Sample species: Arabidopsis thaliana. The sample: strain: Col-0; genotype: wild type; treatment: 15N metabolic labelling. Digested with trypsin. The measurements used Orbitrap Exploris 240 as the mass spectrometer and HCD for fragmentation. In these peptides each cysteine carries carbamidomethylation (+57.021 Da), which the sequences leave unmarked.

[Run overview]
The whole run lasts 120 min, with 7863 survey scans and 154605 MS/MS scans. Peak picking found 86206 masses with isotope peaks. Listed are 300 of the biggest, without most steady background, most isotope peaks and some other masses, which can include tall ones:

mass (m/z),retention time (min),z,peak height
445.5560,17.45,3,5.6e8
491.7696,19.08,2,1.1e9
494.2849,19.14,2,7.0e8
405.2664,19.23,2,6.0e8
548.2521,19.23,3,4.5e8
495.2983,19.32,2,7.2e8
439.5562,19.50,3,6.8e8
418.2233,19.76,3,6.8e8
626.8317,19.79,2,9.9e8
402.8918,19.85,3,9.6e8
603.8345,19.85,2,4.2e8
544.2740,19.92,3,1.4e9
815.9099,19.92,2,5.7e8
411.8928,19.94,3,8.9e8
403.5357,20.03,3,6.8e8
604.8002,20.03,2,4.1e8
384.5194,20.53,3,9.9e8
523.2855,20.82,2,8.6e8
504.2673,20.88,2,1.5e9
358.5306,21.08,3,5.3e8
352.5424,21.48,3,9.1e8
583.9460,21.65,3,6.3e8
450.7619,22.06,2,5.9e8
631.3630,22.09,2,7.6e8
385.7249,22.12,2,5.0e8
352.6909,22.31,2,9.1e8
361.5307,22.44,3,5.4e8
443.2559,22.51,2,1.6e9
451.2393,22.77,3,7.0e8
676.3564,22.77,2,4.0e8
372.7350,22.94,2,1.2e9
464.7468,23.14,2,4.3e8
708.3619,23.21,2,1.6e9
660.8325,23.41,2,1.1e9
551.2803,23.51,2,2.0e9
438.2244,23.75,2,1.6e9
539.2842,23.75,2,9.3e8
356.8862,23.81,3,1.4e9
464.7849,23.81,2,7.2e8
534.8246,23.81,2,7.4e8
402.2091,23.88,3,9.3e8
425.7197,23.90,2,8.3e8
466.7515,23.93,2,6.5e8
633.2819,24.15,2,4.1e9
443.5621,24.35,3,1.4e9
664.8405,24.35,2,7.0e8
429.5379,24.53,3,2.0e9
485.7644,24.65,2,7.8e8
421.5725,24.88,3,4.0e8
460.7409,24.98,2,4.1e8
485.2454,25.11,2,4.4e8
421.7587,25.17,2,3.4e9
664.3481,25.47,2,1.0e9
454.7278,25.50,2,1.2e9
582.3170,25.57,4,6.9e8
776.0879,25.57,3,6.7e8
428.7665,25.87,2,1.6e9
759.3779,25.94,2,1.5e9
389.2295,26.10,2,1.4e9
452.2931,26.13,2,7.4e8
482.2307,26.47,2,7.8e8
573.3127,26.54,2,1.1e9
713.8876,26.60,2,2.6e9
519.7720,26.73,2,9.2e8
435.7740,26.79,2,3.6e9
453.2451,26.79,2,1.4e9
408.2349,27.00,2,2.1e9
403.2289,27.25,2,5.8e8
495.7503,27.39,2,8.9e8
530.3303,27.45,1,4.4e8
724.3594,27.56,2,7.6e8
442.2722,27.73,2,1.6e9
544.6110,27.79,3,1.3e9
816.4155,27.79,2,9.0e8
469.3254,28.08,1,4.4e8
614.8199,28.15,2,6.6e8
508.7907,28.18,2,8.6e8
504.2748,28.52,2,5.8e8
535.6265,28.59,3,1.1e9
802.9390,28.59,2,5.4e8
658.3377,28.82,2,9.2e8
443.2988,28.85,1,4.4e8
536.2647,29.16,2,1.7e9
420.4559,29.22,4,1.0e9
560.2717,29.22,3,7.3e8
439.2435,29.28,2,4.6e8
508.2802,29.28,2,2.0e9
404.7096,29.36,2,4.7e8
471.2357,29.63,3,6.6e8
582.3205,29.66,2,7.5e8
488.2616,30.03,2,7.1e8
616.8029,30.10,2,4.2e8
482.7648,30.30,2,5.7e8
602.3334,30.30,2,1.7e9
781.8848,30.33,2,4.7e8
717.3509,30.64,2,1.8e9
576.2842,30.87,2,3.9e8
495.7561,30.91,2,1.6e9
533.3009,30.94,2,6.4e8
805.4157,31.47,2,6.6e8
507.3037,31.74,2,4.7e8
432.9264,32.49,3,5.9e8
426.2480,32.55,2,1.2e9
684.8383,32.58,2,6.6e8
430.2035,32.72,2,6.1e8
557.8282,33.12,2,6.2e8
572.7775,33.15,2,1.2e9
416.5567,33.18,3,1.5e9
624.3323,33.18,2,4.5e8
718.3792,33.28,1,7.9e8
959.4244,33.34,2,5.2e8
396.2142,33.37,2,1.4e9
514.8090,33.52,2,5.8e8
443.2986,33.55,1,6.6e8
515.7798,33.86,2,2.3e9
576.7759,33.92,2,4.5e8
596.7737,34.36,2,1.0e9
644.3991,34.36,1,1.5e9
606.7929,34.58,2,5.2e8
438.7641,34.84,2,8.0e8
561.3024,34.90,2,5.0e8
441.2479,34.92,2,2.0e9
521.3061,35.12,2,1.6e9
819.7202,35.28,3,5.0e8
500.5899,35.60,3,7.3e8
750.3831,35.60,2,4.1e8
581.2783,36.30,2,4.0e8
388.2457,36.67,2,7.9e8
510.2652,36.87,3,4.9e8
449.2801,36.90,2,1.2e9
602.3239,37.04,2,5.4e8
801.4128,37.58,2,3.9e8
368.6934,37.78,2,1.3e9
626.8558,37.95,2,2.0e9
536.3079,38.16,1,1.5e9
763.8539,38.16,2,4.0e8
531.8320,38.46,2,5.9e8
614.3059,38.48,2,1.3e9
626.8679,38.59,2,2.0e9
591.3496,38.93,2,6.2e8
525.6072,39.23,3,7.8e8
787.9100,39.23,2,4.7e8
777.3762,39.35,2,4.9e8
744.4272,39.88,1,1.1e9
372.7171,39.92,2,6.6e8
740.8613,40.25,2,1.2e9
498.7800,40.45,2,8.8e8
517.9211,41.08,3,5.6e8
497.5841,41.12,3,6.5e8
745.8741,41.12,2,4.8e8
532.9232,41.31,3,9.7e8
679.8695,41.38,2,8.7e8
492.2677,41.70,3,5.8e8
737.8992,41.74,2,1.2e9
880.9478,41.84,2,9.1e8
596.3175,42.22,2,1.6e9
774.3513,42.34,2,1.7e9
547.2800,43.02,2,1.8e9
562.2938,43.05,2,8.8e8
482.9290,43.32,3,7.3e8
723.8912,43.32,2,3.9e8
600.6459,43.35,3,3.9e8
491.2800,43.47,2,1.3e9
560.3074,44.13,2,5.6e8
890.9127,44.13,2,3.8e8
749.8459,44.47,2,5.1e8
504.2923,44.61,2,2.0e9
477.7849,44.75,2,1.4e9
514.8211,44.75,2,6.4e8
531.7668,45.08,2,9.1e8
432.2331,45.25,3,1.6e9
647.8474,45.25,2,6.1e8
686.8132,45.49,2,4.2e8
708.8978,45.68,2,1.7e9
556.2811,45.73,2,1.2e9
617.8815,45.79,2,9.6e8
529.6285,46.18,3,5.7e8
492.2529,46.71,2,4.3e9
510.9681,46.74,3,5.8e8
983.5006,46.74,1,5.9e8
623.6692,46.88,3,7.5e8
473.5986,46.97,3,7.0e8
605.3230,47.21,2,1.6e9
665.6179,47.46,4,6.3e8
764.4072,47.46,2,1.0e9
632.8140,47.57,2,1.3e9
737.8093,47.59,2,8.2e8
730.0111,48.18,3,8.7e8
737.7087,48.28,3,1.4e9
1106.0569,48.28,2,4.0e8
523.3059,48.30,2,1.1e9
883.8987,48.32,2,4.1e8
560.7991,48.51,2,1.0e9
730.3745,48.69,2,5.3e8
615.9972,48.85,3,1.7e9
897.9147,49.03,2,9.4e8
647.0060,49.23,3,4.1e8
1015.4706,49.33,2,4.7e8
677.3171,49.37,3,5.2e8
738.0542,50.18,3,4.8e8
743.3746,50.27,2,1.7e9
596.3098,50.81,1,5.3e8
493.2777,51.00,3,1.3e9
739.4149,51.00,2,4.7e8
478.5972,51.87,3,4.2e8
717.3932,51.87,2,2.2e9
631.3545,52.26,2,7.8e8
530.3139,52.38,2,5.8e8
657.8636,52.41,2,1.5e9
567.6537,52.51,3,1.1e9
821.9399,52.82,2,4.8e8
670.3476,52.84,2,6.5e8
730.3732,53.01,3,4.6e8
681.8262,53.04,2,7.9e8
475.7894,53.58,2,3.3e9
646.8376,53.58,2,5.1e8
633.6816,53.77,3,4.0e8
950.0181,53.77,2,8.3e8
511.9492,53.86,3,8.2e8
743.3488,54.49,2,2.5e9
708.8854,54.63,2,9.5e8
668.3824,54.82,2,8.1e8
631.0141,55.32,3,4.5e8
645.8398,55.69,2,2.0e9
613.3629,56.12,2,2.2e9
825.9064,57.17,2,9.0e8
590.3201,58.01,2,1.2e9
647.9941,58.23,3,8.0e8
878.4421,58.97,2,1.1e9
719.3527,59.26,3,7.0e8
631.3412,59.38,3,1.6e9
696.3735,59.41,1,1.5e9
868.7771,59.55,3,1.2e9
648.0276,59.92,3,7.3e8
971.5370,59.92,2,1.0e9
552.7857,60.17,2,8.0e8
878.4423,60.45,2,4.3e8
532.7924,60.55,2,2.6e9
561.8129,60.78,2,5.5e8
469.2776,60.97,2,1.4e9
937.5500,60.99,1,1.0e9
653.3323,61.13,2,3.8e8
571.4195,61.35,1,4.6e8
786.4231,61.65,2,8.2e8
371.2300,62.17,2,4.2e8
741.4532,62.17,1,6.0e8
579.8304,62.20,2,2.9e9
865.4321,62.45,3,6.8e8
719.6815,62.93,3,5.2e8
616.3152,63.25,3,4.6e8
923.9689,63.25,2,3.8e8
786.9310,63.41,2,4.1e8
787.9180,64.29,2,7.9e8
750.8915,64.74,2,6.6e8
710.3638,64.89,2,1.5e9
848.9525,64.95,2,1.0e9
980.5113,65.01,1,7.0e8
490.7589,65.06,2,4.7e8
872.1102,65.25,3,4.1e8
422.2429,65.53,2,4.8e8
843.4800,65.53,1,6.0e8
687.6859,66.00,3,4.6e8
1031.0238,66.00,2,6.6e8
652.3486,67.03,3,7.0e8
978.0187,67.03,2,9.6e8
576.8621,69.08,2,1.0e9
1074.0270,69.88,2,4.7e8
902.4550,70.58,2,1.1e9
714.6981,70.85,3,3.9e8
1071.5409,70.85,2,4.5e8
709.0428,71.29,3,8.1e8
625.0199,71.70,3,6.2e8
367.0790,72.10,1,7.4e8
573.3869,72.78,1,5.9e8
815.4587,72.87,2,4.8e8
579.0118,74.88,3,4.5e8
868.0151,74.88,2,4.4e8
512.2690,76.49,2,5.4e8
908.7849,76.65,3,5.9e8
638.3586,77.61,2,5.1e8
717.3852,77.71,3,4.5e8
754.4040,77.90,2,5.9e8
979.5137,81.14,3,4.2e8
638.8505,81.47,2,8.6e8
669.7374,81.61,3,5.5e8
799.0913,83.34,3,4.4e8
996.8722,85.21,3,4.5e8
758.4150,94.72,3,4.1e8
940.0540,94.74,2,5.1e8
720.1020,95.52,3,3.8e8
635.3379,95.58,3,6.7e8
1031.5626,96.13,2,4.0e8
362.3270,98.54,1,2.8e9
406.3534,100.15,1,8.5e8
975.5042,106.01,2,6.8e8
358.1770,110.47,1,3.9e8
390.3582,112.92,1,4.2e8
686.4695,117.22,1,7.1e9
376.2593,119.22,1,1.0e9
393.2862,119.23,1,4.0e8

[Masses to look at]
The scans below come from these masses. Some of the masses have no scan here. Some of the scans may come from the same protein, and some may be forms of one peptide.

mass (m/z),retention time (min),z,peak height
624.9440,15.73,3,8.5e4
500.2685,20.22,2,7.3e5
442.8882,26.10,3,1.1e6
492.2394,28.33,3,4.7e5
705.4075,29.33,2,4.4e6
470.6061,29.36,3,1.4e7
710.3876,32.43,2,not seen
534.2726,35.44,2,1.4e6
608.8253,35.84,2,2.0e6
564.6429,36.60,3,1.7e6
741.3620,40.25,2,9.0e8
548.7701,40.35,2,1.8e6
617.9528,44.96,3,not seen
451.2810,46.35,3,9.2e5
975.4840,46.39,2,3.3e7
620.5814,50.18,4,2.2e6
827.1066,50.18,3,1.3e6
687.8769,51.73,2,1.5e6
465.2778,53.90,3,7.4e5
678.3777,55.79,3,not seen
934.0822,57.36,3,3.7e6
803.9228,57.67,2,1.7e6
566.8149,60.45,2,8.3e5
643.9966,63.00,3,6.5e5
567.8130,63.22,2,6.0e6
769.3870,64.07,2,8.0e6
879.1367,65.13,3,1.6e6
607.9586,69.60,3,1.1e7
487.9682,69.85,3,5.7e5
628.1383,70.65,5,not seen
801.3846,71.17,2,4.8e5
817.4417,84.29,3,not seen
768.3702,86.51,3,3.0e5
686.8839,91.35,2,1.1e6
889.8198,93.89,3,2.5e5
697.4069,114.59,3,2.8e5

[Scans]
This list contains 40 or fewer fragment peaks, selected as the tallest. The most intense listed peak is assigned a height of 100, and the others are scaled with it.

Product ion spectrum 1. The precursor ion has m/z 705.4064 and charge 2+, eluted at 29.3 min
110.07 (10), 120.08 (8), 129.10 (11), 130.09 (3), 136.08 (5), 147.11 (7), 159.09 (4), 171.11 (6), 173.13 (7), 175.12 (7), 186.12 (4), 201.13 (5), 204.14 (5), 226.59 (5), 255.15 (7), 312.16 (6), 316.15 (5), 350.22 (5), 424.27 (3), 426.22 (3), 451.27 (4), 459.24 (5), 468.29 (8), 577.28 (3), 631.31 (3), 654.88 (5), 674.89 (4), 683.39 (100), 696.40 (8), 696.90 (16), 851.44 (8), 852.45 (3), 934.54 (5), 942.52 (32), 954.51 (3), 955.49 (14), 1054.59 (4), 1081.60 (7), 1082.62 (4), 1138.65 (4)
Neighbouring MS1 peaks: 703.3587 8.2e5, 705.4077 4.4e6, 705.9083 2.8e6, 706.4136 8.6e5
Peptide: TPLRPGGGVVFGPR
Confidence in the match: very likely
Fragment annotation:
942.52: y10
696.90: prec-NH3^2
120.08: imm F
468.29: b4
696.40: prec-H2O^2
255.15: y2-NH3
175.12: y1
1081.60: b11
312.16: y3-NH3
171.11: a2
934.54: b10
654.88: y13^2
459.24: y4-NH3
1138.65: b12
451.27: b4-NH3

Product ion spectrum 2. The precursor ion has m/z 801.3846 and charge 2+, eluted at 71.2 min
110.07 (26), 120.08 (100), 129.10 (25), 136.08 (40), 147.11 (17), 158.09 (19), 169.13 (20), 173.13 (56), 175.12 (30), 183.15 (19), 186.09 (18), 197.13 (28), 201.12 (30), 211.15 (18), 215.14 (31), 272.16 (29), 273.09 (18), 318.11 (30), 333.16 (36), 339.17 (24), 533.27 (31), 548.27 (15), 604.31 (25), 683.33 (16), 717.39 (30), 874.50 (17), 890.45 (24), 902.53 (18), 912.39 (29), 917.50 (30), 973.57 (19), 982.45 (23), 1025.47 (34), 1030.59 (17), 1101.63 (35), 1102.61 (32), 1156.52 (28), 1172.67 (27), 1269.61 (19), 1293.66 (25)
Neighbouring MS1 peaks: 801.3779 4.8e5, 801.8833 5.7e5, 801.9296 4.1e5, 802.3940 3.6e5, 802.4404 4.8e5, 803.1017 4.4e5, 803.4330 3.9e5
Peptide: NAFLMLFTCAEER
Confidence in the match: near certain
Fragment annotation:
120.08: imm F
333.16: b3
1025.47: y8
175.12: y1
912.39: y7
1156.52: y9
158.09: a2
1269.61: y10
186.09: b2

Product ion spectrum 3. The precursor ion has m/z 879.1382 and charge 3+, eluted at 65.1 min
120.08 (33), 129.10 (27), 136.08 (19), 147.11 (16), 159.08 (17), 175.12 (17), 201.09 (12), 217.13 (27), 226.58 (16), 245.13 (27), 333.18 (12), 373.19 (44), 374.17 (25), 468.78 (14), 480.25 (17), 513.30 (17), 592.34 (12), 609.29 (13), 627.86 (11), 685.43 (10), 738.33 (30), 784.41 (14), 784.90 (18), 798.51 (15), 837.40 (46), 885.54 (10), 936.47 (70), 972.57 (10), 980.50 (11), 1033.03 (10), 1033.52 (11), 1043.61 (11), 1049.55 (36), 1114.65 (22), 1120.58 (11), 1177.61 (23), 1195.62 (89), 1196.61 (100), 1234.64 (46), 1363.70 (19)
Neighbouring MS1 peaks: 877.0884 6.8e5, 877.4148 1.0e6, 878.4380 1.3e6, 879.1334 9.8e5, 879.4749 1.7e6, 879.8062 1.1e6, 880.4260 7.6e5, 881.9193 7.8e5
Peptide: KLAISTALSSAASAEGGAIVVEEFGEK
Confidence in the match: near certain
Fragment annotation:
936.47: y8
1234.64: y12
837.40: y7
1049.55: y9
120.08: imm F
738.33: y6
129.10: y1-H2O
1177.61: y11
1114.65: b12
1363.70: y13
513.30: b11-H2O^2
159.08: internal SA
480.25: y4
147.11: y1
798.51: b8
609.29: y5
333.18: y3
201.09: internal AE
592.34: b13-H2O^2
1120.58: y10
627.86: b14-H2O^2
1043.61: b11
685.43: b7
885.54: b9
972.57: b10

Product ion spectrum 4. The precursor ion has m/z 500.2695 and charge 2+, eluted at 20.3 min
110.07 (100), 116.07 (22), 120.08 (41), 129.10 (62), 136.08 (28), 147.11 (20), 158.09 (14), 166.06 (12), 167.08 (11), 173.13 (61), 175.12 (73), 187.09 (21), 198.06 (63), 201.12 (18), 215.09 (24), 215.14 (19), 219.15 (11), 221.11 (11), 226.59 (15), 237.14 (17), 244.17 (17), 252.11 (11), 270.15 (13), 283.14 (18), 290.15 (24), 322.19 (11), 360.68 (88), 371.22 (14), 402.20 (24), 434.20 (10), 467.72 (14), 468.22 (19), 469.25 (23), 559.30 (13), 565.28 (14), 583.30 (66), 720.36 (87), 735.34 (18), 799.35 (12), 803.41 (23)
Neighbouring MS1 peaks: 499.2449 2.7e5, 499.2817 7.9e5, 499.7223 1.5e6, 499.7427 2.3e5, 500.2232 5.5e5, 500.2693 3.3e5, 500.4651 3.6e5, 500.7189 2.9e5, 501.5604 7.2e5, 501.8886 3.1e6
Peptide: SSLLHSMPK
Confidence in the match: very likely
Fragment annotation:
110.07: imm H
129.10: y1-H2O
147.11: y1
244.17: y2
270.15: b3-H2O

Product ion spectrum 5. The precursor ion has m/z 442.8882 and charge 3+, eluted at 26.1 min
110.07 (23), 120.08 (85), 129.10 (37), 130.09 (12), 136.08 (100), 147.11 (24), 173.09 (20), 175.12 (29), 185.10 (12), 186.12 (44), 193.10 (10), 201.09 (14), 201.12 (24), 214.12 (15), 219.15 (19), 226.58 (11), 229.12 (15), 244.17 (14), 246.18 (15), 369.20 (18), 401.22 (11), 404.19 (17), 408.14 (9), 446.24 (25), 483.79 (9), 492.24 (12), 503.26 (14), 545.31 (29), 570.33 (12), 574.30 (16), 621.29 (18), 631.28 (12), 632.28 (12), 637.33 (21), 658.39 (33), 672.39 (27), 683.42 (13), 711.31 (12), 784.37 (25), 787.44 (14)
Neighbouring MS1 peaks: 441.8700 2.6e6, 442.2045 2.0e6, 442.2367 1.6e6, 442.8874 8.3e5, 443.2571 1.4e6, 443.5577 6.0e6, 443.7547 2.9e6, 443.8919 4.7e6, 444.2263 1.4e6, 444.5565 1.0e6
Peptide: LAHMEELVNDR
Confidence in the match: very likely
Fragment annotation:
175.12: y1
110.07: imm H
404.19: y3
503.26: y4
711.31: b6

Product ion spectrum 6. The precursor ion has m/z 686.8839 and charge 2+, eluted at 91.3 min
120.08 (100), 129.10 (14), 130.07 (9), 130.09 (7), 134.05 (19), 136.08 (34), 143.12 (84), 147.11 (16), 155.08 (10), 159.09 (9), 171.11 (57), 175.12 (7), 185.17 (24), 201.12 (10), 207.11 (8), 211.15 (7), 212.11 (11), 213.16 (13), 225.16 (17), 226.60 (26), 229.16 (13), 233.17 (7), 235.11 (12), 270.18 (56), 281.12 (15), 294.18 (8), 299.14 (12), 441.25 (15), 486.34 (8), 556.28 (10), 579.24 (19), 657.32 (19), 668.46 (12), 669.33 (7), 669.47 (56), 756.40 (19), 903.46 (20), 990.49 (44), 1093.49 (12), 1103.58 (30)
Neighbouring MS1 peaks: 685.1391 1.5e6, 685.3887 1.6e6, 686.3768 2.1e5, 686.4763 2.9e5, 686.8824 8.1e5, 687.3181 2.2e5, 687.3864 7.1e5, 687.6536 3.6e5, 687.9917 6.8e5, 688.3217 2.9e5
Peptide: GIVLSFVTDFFK
Confidence in the match: near certain
Fragment annotation:
120.08: imm F
143.12: a2
171.11: b2
270.18: b3
990.49: y8
1103.58: y9
185.17: internal IV-CO
903.46: y7
657.32: y5
147.11: y1
441.25: y3
129.10: y1-H2O
213.16: internal IV
235.11: internal SF
556.28: y4
201.12: internal LS
294.18: y2
207.11: internal SF-CO
130.09: y1-NH3

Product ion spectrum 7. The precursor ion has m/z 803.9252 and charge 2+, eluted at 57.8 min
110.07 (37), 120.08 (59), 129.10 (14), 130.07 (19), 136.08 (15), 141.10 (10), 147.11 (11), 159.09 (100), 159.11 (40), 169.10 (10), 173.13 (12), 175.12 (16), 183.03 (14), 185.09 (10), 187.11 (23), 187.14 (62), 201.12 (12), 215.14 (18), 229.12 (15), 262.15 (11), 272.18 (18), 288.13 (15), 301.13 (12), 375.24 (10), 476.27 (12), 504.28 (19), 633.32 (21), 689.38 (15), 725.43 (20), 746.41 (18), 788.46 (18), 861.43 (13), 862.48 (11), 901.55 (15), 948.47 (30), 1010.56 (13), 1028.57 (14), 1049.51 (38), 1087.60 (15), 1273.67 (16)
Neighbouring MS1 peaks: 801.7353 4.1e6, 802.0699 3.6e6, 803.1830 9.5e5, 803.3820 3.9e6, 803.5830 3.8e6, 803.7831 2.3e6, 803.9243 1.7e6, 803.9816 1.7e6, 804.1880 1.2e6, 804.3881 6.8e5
Peptide: SVFGEDALVNVSIEK
Confidence in the match: near certain
Fragment annotation:
120.08: imm F
159.11: a2
187.11: b2
788.46: y7
1273.67: y12
689.38: y6
1087.60: y10
129.10: y1-H2O
476.27: y4
147.11: y1
169.10: b2-H2O

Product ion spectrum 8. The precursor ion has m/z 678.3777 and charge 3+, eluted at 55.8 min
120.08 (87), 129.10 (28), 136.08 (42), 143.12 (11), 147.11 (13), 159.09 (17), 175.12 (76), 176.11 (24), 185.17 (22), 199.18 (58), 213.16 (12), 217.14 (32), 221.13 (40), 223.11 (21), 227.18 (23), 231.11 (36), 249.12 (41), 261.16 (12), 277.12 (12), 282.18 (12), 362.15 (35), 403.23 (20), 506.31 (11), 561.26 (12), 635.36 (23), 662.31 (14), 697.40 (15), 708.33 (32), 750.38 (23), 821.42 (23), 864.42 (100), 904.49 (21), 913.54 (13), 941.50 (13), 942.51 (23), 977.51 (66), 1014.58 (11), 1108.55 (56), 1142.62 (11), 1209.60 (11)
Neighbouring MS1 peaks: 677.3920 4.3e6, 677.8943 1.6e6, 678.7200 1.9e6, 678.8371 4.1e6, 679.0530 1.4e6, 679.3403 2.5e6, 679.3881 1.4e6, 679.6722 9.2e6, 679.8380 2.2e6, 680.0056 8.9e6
Peptide: no reliable match

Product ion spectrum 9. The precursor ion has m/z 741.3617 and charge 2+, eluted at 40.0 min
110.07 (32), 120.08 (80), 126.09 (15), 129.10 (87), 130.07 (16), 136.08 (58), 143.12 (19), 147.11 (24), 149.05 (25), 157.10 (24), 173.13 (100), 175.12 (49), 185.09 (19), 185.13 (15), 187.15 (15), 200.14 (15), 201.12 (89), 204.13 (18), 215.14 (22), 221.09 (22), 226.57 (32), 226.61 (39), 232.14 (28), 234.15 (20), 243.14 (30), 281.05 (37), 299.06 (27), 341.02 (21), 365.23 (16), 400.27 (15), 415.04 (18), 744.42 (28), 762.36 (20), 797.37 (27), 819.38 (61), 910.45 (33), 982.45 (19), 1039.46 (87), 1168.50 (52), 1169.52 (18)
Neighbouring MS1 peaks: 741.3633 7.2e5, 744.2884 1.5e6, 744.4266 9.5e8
Peptide: SLLEGYGCEANLR
Confidence in the match: near certain
Fragment annotation:
173.13: a2
201.12: b2
1039.46: y9
819.38: y7
136.08: imm Y
1168.50: y10
175.12: y1
762.36: y6

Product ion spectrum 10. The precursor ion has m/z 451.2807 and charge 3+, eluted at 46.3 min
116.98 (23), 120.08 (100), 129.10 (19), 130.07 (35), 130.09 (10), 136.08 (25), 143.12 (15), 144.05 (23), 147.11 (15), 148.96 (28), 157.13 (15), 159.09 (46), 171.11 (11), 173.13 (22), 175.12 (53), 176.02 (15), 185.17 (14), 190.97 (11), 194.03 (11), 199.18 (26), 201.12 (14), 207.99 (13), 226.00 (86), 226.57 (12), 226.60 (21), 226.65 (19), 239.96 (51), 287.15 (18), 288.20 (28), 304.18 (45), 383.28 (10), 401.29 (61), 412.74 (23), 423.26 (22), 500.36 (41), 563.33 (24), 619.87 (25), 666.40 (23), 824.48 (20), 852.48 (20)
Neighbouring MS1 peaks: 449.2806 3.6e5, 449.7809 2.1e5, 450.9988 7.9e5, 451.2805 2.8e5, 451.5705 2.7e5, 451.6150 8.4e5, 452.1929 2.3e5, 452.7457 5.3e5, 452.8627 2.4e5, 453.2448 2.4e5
Peptide: LLRPEGWVIIR
Confidence in the match: near certain
Fragment annotation:
401.29: y3
175.12: y1
159.09: imm W
500.36: y4
288.20: y2
199.18: a2
619.87: y10^2
563.33: y9^2
666.40: b6
824.48: a7
852.48: b7
383.28: b3

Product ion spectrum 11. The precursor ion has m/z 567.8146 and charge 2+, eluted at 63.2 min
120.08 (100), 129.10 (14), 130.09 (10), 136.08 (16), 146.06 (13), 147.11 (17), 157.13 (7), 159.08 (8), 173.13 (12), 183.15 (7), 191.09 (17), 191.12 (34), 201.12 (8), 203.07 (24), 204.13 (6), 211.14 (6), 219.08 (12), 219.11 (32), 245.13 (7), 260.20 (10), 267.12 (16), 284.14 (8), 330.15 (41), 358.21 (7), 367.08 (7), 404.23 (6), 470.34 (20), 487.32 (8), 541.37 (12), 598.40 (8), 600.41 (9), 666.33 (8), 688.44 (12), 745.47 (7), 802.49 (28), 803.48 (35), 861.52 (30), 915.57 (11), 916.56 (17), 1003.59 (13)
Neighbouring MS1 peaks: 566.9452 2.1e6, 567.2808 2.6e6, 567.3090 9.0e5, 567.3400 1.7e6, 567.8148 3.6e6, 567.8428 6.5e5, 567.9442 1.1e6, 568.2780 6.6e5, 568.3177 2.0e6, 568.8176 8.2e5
Peptide: MSLDFAPILK
Confidence in the match: near certain
Fragment annotation:
120.08: imm F
803.48: y7
191.12: internal FA-CO
219.11: internal FA
470.34: y4
191.09: a2
916.56: y8
147.11: y1
129.10: y1-H2O
1003.59: y9
541.37: y5
219.08: b2
688.44: y6
173.13: internal SL-CO
130.09: y1-NH3
260.20: y2
201.12: internal SL
183.15: internal PI-CO
211.14: internal PI

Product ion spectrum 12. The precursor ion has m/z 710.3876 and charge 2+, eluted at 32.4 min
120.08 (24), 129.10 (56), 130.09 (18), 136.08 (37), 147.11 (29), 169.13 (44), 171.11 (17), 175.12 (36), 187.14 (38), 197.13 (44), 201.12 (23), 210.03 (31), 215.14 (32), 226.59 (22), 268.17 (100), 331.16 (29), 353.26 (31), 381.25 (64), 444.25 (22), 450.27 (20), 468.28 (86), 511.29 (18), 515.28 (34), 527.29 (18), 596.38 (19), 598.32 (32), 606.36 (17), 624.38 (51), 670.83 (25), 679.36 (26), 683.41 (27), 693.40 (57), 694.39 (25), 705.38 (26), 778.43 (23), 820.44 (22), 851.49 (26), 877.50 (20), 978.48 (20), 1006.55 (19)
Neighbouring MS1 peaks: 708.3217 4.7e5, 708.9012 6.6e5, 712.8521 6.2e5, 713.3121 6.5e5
Peptide: ITAQEVVSSGSITK
Confidence in the match: very likely
Fragment annotation:
268.17: b3-H2O
129.10: y1-H2O
197.13: b2-H2O
187.14: a2
215.14: b2
147.11: y1
331.16: internal VSSG
679.36: y7
778.43: y8
877.50: y9
1006.55: y10
130.09: y1-NH3

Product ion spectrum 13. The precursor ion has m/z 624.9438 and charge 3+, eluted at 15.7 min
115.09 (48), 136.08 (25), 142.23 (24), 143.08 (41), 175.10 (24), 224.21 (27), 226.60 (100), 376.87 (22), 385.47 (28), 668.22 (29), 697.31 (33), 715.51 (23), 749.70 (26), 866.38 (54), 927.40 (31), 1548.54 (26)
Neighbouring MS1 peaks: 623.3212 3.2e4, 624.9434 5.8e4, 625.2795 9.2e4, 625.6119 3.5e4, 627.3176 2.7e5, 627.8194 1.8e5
Peptide: AASSYSHEINEHENER
Confidence in the match: toss-up
Fragment annotation:
115.09: a2
143.08: b2
697.31: y11^2
927.40: y7
136.08: imm Y

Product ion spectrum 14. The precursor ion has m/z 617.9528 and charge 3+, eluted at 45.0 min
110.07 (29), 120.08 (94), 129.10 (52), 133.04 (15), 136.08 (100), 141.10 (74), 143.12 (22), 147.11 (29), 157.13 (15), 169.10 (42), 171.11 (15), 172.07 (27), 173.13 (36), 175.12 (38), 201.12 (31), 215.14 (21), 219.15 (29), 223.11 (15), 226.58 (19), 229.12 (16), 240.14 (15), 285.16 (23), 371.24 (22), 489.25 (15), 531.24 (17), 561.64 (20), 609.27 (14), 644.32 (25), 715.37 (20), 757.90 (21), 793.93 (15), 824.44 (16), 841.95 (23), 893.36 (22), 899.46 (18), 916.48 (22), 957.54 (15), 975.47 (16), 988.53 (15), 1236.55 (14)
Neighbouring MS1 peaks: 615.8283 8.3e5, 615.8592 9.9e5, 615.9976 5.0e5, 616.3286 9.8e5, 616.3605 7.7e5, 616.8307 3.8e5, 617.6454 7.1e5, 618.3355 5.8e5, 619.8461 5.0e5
Peptide: NGLCAVGFMDDHYPVR via the M+1 peak
Confidence in the match: toss-up
Fragment annotation:
136.08: imm Y
120.08: imm F
175.12: y1
110.07: imm H
172.07: b2
285.16: b3
371.24: y3
133.04: imm C(cam)
1236.55: y10

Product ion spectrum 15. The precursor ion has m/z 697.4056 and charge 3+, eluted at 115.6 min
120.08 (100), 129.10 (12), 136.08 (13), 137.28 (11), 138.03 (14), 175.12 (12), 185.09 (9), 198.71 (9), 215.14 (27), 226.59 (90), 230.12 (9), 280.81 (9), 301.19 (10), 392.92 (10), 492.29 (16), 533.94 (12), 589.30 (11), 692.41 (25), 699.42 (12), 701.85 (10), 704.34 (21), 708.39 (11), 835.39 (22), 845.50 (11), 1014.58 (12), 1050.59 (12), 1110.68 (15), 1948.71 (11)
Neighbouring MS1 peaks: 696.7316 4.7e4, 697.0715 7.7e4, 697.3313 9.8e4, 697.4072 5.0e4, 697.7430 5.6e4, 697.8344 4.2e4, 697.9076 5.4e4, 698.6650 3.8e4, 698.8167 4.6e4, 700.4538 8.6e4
Peptide: no peptide assigned

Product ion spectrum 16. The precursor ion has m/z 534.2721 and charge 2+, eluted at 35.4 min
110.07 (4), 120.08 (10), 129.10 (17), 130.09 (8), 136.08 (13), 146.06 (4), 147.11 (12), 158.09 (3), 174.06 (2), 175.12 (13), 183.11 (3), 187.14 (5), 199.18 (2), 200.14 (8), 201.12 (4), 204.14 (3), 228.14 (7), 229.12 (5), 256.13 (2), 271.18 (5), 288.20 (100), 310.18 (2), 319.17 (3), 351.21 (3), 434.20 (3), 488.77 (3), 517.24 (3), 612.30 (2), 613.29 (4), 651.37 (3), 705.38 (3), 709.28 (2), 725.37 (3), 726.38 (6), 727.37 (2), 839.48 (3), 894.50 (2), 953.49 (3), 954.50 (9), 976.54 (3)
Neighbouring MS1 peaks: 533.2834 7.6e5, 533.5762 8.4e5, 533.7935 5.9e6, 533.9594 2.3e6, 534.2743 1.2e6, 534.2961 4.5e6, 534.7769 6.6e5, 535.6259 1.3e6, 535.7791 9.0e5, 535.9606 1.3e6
Peptide: (ac)-MDKYELVK
Confidence in the match: very likely
Fragment annotation:
129.10: y1-H2O
136.08: imm Y
147.11: y1
130.09: y1-NH3
146.06: a1
651.37: y5
894.50: y7
709.28: b5
174.06: b1

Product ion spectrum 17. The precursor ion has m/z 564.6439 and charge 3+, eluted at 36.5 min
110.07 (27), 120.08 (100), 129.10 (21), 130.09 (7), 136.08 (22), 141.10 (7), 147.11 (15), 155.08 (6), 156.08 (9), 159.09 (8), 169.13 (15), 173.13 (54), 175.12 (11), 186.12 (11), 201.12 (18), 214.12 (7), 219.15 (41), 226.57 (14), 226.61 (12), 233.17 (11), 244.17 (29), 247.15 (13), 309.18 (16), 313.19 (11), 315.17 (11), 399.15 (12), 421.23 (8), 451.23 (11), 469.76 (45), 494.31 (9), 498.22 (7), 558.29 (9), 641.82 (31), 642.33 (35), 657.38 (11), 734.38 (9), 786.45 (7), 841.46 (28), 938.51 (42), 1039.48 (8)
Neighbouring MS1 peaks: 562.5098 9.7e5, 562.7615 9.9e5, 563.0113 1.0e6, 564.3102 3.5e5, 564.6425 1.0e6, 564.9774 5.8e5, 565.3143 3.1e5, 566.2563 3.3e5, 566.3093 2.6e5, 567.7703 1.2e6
Peptide: SLNVSGPVPPYSPHLK
Confidence in the match: very likely
Fragment annotation:
173.13: a2
469.76: y8^2
938.51: y8
841.46: y7
110.07: imm H
136.08: imm Y
129.10: y1-H2O
201.12: b2
147.11: y1
315.17: b3
494.31: y4
558.29: b6
421.23: y7^2
130.09: y1-NH3

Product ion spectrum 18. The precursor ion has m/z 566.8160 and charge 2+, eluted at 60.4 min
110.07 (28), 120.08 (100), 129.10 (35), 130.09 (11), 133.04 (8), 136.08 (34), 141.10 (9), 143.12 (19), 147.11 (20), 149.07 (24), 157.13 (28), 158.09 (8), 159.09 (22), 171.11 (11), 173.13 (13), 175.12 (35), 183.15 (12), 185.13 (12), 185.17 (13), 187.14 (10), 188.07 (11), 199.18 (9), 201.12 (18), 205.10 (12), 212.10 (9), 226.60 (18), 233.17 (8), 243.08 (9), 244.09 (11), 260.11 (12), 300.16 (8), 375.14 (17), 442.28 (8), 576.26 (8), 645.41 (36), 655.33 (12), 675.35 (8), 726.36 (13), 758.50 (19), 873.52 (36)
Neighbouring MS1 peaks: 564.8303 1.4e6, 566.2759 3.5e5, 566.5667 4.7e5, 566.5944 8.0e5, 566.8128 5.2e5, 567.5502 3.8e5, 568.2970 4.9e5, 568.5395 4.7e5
Peptide: MQDLPFLLR
Confidence in the match: likely
Fragment annotation:
120.08: imm F
873.52: y7
645.41: y5
175.12: y1
758.50: y6
375.14: b3
260.11: b2
243.08: b2-NH3
158.09: y1-NH3

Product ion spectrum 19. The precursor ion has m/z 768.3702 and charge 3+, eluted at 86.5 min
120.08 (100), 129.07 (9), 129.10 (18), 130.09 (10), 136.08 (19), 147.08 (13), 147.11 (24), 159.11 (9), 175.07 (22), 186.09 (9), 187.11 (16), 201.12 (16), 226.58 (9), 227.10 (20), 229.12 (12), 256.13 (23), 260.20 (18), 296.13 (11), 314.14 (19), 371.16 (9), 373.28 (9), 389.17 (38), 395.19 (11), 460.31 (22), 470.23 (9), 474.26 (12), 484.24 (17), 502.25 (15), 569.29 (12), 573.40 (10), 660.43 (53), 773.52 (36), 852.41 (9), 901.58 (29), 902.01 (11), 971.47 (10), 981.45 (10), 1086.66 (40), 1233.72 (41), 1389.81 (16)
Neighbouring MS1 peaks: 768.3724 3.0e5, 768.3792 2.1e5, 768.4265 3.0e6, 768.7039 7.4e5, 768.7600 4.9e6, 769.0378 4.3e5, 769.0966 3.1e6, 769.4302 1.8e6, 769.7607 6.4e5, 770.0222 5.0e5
Peptide: AGAGSATLSMAYAAVEFADACLR
Confidence in the match: toss-up
Fragment annotation:
120.08: imm F
136.08: imm Y
502.25: y4-NH3
981.45: y8
971.47: y18-H2O^2
852.41: y7
186.09: internal GAG
129.07: b2
Likely co-fragmented peptide: SSVDLPESVGVFGQQISLSLLK (3+), giving y1 147.11, b2 175.07, y2 260.20, y3 373.28, b4 389.17, y4 460.31, y5 573.40, y6 660.43, y7 773.52, y10 1086.66, y11 1233.72, y13 1389.81

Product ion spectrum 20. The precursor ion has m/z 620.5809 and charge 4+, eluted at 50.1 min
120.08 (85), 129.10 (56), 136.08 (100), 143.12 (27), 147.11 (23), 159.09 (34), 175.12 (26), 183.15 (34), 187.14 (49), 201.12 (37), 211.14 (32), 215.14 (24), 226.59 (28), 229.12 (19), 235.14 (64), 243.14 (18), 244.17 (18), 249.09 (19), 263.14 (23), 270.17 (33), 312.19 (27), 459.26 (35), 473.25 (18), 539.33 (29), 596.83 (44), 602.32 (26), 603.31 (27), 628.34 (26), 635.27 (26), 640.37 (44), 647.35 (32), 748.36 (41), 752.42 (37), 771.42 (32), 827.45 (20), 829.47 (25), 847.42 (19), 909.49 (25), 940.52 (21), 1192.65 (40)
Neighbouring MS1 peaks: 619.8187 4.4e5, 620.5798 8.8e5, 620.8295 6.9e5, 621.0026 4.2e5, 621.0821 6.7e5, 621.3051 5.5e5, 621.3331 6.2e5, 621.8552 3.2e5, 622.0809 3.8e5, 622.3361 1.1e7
Peptide: M(ox)KETEIVEPLTPSVLQNLEHR
Confidence in the match: very likely
Fragment annotation:
596.83: y10^2
748.36: b6
1192.65: y10
752.42: y13^2
647.35: y11^2
312.19: internal PLT
175.12: y1
635.27: b5
909.49: y7
847.42: b7

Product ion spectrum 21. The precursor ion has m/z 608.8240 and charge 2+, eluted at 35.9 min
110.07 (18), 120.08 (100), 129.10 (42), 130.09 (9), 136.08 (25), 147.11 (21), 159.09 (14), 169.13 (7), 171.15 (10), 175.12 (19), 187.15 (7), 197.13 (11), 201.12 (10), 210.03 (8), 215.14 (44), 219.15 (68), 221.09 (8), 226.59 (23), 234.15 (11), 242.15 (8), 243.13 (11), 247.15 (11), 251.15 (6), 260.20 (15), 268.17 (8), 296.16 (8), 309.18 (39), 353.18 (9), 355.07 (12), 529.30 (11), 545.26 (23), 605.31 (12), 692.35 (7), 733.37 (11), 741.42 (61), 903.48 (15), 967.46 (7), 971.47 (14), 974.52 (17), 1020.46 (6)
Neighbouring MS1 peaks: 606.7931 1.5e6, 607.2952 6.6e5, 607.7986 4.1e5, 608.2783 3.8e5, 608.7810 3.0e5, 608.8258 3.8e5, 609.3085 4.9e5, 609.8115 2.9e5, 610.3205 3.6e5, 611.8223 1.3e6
Peptide: ELAGLQEELSK
Confidence in the match: near certain
Fragment annotation:
215.14: a2
129.10: y1-H2O
147.11: y1
974.52: y9
903.48: y8
605.31: y5
243.13: b2
733.37: y6
234.15: y2
130.09: y1-NH3
353.18: b4-H2O
296.16: b3-H2O
242.15: internal LAG

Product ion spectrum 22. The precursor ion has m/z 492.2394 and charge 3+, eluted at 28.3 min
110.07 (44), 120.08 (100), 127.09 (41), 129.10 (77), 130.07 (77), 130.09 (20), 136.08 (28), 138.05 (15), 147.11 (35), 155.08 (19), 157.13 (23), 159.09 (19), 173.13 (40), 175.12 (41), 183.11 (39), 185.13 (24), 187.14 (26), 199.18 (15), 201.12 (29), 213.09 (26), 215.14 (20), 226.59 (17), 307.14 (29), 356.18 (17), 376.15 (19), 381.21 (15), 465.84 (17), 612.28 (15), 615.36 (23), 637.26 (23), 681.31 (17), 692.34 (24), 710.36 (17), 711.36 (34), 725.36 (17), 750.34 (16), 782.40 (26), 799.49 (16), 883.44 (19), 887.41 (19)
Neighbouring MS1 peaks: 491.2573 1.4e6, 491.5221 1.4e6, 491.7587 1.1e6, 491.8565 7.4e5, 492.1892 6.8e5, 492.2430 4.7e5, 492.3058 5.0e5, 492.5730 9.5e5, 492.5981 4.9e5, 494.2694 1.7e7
Peptide: IPDYVHISQDCK
Confidence in the match: near certain
Fragment annotation:
129.10: y1-H2O
110.07: imm H
147.11: y1
307.14: y2
136.08: imm Y
637.26: y5
130.09: y1-NH3
887.41: y7
376.15: internal PDY
725.36: b6
681.31: y11^2
750.34: y6
612.28: internal PDYVH

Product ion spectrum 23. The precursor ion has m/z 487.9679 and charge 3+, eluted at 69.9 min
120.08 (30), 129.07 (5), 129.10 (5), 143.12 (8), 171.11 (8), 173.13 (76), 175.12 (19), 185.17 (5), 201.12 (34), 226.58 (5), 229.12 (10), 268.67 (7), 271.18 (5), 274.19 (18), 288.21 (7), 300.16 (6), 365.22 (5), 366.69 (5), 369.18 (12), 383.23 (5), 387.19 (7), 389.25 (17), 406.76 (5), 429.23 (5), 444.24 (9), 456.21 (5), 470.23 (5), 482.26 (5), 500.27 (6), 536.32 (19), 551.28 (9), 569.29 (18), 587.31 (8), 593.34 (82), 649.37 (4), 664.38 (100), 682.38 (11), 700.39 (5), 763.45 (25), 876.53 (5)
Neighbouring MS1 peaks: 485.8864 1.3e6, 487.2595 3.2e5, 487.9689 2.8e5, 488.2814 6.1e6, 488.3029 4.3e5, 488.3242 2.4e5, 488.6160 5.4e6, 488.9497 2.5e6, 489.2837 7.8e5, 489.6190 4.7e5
Peptide: VPNIPGAPALSALLK via the M+1 peak
Confidence in the match: toss-up
Fragment annotation:
129.10: y1-H2O
406.76: y8^2
649.37: b7

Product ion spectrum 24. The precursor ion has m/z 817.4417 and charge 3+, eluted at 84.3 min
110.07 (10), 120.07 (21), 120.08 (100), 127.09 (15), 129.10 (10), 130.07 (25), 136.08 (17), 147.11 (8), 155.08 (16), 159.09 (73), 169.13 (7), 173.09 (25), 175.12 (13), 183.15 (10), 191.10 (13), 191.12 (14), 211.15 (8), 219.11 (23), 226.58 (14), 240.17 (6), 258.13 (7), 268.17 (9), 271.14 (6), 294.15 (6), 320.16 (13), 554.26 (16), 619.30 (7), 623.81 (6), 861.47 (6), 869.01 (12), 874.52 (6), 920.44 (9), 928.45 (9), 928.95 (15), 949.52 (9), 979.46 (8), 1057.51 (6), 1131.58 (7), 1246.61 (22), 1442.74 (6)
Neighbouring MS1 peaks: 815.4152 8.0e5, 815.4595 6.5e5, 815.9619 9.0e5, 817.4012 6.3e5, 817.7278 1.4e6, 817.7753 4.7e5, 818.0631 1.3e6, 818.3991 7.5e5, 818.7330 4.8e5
Peptide: (pyro)-QTVGNACGTIGLLHAIGNITSEIK
Confidence in the match: toss-up
Fragment annotation:
554.26: b6
869.01: y17^2
129.10: y1-H2O
110.07: imm H
147.11: y1
294.15: b3-H2O
861.47: y8

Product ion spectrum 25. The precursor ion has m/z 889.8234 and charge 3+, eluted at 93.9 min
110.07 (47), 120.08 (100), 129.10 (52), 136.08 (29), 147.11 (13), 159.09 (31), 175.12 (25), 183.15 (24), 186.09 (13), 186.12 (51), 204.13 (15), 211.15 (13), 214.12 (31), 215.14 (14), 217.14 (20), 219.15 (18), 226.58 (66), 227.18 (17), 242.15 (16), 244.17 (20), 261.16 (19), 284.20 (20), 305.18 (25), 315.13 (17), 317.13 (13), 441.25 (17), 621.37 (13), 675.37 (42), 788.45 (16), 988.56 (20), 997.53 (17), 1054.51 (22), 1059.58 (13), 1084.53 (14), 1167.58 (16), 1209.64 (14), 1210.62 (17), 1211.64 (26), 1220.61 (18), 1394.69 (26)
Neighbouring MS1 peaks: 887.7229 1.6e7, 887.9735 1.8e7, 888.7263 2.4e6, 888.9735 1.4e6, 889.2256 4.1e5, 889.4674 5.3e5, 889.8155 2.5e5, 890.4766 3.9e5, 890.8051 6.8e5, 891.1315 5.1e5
Peptide: unknown

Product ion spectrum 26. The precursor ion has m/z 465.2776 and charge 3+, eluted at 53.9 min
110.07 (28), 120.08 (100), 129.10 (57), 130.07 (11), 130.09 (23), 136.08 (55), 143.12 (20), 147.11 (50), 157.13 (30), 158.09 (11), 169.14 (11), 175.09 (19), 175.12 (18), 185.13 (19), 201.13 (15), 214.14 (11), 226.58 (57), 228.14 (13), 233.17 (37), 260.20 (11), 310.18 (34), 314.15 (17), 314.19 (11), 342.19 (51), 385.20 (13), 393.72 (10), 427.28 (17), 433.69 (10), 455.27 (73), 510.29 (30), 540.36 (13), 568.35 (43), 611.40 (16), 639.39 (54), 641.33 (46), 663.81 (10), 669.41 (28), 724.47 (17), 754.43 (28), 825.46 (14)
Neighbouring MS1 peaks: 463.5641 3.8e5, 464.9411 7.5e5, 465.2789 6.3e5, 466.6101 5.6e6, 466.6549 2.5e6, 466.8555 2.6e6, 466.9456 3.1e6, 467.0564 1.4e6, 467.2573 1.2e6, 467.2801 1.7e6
Peptide: RNAILAIMSIYK via the M+1 peak
Confidence in the match: near certain
Fragment annotation:
455.27: b4
129.10: y1-H2O
136.08: imm Y
639.39: b6
342.19: b3
147.11: y1
641.33: y5
568.35: b5
310.18: y2
157.13: internal AI-CO
510.29: y4
754.43: y6
130.09: y1-NH3
185.13: internal AI
427.28: a4
611.40: a6
201.13: internal SI
825.46: y7
228.14: b4^2
540.36: a5
314.19: a3

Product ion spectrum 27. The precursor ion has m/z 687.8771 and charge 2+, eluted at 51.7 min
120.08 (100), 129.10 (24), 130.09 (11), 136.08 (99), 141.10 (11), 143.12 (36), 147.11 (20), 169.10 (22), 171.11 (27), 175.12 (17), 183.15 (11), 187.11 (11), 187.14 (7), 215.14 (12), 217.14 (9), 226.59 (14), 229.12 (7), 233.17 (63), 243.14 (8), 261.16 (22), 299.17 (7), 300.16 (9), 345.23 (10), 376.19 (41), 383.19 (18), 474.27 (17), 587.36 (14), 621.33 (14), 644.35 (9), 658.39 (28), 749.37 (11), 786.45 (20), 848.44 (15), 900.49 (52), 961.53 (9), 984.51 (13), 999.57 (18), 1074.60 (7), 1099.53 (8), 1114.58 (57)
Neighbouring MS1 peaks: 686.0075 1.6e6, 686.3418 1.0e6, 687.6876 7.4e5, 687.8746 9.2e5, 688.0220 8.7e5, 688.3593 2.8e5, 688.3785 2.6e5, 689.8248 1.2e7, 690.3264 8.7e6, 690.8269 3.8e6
Peptide: FLDVNQAIEVAR
Confidence in the match: near certain
Fragment annotation:
120.08: imm F
233.17: a2
1114.58: y10
900.49: y8
376.19: b3
143.12: internal VA-CO
658.39: y6
171.11: internal VA
261.16: b2
786.45: y7
999.57: y9
474.27: y4
175.12: y1
587.36: y5
215.14: internal IE-CO
345.23: y3
300.16: internal EVA
243.14: internal IE
229.12: internal LD

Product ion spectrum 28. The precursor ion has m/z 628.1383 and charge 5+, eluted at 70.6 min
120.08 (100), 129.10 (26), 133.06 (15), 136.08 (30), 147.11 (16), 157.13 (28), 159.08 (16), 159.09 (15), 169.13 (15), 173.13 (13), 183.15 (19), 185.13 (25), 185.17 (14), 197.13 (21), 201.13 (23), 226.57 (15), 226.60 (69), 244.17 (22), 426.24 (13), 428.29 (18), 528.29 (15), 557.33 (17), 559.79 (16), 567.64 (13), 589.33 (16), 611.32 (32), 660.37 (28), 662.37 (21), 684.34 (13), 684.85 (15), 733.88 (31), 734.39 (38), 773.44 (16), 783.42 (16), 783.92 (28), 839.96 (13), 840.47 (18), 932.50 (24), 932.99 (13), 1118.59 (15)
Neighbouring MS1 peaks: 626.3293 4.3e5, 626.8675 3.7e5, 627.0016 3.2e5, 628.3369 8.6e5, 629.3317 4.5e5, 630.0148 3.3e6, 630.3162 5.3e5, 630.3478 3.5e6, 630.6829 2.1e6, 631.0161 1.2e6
Peptide: LAISTALSSAASAEGGAIVVEEFGEKFEKPK
Confidence in the match: very likely
Fragment annotation:
120.08: imm F
611.32: y10-NH3^2
733.88: y12^2
783.92: y13^2 iso1
157.13: a2
129.10: y1-H2O
185.13: b2
932.50: y17^2
244.17: y2
557.33: b6
783.42: y13^2
147.11: y1
684.34: y11^2
839.96: y14^2

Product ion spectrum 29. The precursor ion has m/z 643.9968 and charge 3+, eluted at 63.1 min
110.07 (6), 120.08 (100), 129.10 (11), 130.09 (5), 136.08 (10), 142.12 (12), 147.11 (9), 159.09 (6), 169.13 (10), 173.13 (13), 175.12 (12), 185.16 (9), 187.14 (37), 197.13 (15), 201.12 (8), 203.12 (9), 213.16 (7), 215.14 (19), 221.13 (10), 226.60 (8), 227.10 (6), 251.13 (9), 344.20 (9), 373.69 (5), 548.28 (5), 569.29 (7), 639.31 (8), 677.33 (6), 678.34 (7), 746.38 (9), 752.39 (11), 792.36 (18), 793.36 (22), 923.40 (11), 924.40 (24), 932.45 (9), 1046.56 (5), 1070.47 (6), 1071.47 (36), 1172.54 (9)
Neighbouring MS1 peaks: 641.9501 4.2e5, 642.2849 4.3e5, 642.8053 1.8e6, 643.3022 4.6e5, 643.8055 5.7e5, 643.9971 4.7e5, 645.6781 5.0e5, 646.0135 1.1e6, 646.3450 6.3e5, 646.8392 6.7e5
Peptide: LPQGDQLFVDAPEMIEK
Confidence in the match: very likely
Fragment annotation:
120.08: imm F
129.10: y1-H2O
752.39: b7
932.45: y8
746.38: y6
147.11: y1
639.31: b6
130.09: y1-NH3
373.69: y6^2

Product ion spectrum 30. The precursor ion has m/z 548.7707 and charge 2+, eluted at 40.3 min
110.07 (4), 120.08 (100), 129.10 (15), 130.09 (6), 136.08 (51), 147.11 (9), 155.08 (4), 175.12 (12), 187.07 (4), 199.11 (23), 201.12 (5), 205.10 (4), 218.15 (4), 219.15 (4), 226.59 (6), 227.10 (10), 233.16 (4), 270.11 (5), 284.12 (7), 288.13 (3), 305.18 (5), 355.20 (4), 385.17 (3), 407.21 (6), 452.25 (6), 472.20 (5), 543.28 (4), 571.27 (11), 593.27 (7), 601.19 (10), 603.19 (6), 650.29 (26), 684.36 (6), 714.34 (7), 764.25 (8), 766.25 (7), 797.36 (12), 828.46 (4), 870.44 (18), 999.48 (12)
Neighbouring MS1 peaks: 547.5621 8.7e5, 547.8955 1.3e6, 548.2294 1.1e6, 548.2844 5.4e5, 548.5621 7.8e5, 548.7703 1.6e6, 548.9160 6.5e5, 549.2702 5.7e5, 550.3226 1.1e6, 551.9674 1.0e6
Peptide: PEGVFDFSAK
Confidence in the match: near certain
Fragment annotation:
120.08: imm F
199.11: a2
870.44: y8
129.10: y1-H2O
999.48: y9
227.10: b2
147.11: y1
714.34: y6
284.12: b3
452.25: y4
407.21: y7^2
130.09: y1-NH3
201.12: y2-NH3
305.18: y3
218.15: y2
187.07: internal EG

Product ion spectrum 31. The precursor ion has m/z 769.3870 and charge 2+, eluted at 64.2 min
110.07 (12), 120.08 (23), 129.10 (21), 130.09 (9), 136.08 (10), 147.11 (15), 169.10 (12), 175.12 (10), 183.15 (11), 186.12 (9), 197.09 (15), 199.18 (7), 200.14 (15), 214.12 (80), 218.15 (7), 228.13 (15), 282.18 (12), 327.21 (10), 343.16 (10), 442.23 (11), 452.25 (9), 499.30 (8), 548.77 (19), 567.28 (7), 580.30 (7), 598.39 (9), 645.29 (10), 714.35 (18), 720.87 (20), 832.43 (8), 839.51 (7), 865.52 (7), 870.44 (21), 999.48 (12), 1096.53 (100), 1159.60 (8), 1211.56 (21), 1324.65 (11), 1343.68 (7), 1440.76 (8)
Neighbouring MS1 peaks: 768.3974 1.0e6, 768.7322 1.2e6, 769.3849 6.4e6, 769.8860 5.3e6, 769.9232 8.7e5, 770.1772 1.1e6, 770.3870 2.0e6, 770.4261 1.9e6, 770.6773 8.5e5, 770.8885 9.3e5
Compared with scan 30, the neutral mass is about 441.23 Da heavier. Shared peaks include that scan's y1, y2, y4, y6, y8 and y9.
Peptide: VNLDPEGVFDFSAK
Confidence in the match: near certain
Fragment annotation:
1096.53: y10
214.12: b2
120.08: imm F
129.10: y1-H2O
870.44: y8
1211.56: y11
548.77: y10^2
714.35: y6
228.13: internal NL
197.09: b2-NH3
200.14: y2-H2O
147.11: y1
999.48: y9
1324.65: y12
442.23: b4
343.16: internal NLD
645.29: internal PEGVFD
327.21: b3
186.12: a2
130.09: y1-NH3
452.25: y4
218.15: y2
567.28: y5

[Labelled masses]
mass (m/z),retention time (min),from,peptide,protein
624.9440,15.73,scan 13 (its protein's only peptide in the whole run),AASSYSHEINEHENER (uncertain),"BET11, if the peptide is right (rests on one peptide)"
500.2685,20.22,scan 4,SSLLHSMPK,SRK2B
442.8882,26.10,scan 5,LAHMEELVNDR,CAO
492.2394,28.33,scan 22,IPDYVHISQDCK,SRK2B (or a close relative)
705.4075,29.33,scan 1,TPLRPGGGVVFGPR,RPL4
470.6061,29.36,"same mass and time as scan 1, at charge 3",TPLRPGGGVVFGPR,RPL4
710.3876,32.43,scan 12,ITAQEVVSSGSITK,QUA2
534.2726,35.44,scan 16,(ac)-MDKYELVK,SRK2B (or a close relative)
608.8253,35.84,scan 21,ELAGLQEELSK,CAO
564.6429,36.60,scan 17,SLNVSGPVPPYSPHLK,CAO
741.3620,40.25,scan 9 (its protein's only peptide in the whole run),SLLEGYGCEANLR,RPI2 (rests on one peptide)
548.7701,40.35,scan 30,PEGVFDFSAK,P23-1
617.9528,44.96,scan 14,NGLCAVGFMDDHYPVR via the M+1 peak (uncertain),"YKT61 (or a close relative), if the peptide is right"
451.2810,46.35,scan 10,LLRPEGWVIIR,QUA2
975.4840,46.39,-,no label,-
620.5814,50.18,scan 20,M(ox)KETEIVEPLTPSVLQNLEHR,At4g31480 (or a close relative)
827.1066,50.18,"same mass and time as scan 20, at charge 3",M(ox)KETEIVEPLTPSVLQNLEHR,At4g31480 (or a close relative)
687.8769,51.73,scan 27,FLDVNQAIEVAR,CAO
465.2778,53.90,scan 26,RNAILAIMSIYK via the M+1 peak,At4g31480 (or a close relative)
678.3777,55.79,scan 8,no label,-
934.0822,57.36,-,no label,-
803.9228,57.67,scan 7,SVFGEDALVNVSIEK,At4g31480
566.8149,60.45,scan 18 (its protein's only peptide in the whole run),MQDLPFLLR (uncertain),"E3 ubiquitin-protein ligase RNF170-like protein (DUF 1232) (F4I1E4), if the peptide is right (rests on one peptide)"
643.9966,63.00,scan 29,LPQGDQLFVDAPEMIEK,At4g31480
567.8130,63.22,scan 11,MSLDFAPILK,CAO
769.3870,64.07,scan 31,VNLDPEGVFDFSAK,P23-1
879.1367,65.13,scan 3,KLAISTALSSAASAEGGAIVVEEFGEK,RPL4
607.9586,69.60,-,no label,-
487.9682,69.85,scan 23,VPNIPGAPALSALLK via the M+1 peak (only a guess),"PHB2, if the peptide is right"
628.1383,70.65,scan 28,LAISTALSSAASAEGGAIVVEEFGEKFEKPK,RPL4
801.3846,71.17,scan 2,NAFLMLFTCAEER,At4g31480 (or a close relative)
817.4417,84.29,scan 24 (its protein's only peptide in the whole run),(pyro)-QTVGNACGTIGLLHAIGNITSEIK (uncertain),"UCH3, if the peptide is right (rests on one peptide)"
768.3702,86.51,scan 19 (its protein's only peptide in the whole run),AGAGSATLSMAYAAVEFADACLR (uncertain),"PMDH1, if the peptide is right (rests on one peptide)"
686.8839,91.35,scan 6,GIVLSFVTDFFK,Gb|AAD26879.1 (Q9FG63)
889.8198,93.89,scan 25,no label,-
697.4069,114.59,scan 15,no label,-

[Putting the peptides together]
- Scans 1, 3 and 28: 3 peptides of Large ribosomal subunit protein uL4c (RPL4, O50061). These scans cover residues 130-143 and 157-188 of its 282 residues.
- Scans 2, 7, 20, 26 and 29: 5 peptides of Coatomer subunit beta-1 (At4g31480, Q9SV21). These scans cover residues 123-143, 149-177, 190-202 and 899-913 of its 948 residues. 3 of the peptides could also come from a close relative.
- Scans 4, 16 and 22: 3 peptides of Serine/threonine-protein kinase SRK2B (SRK2B, Q9C958). These scans cover residues 1-8, 149-157 and 223-234 of its 361 residues. 2 of the peptides could also come from a close relative.
- Scans 5, 11, 17, 21 and 27: 5 peptides of Chlorophyllide a oxygenase, chloroplastic (CAO, Q9MBA1). These scans cover residues 74-85, 129-139, 158-168, 203-218 and 458-467 of its 536 residues.
- Scans 10 and 12: 2 peptides of Probable pectin methyltransferase QUA2 (QUA2, Q9C9Q8). These scans cover residues 216-229 and 628-638 of its 684 residues.
- Scans 30 and 31: 2 peptides of Co-chaperone protein p23-1 (P23-1, Q8L7U4). These scans cover residues 30-43 of its 241 residues.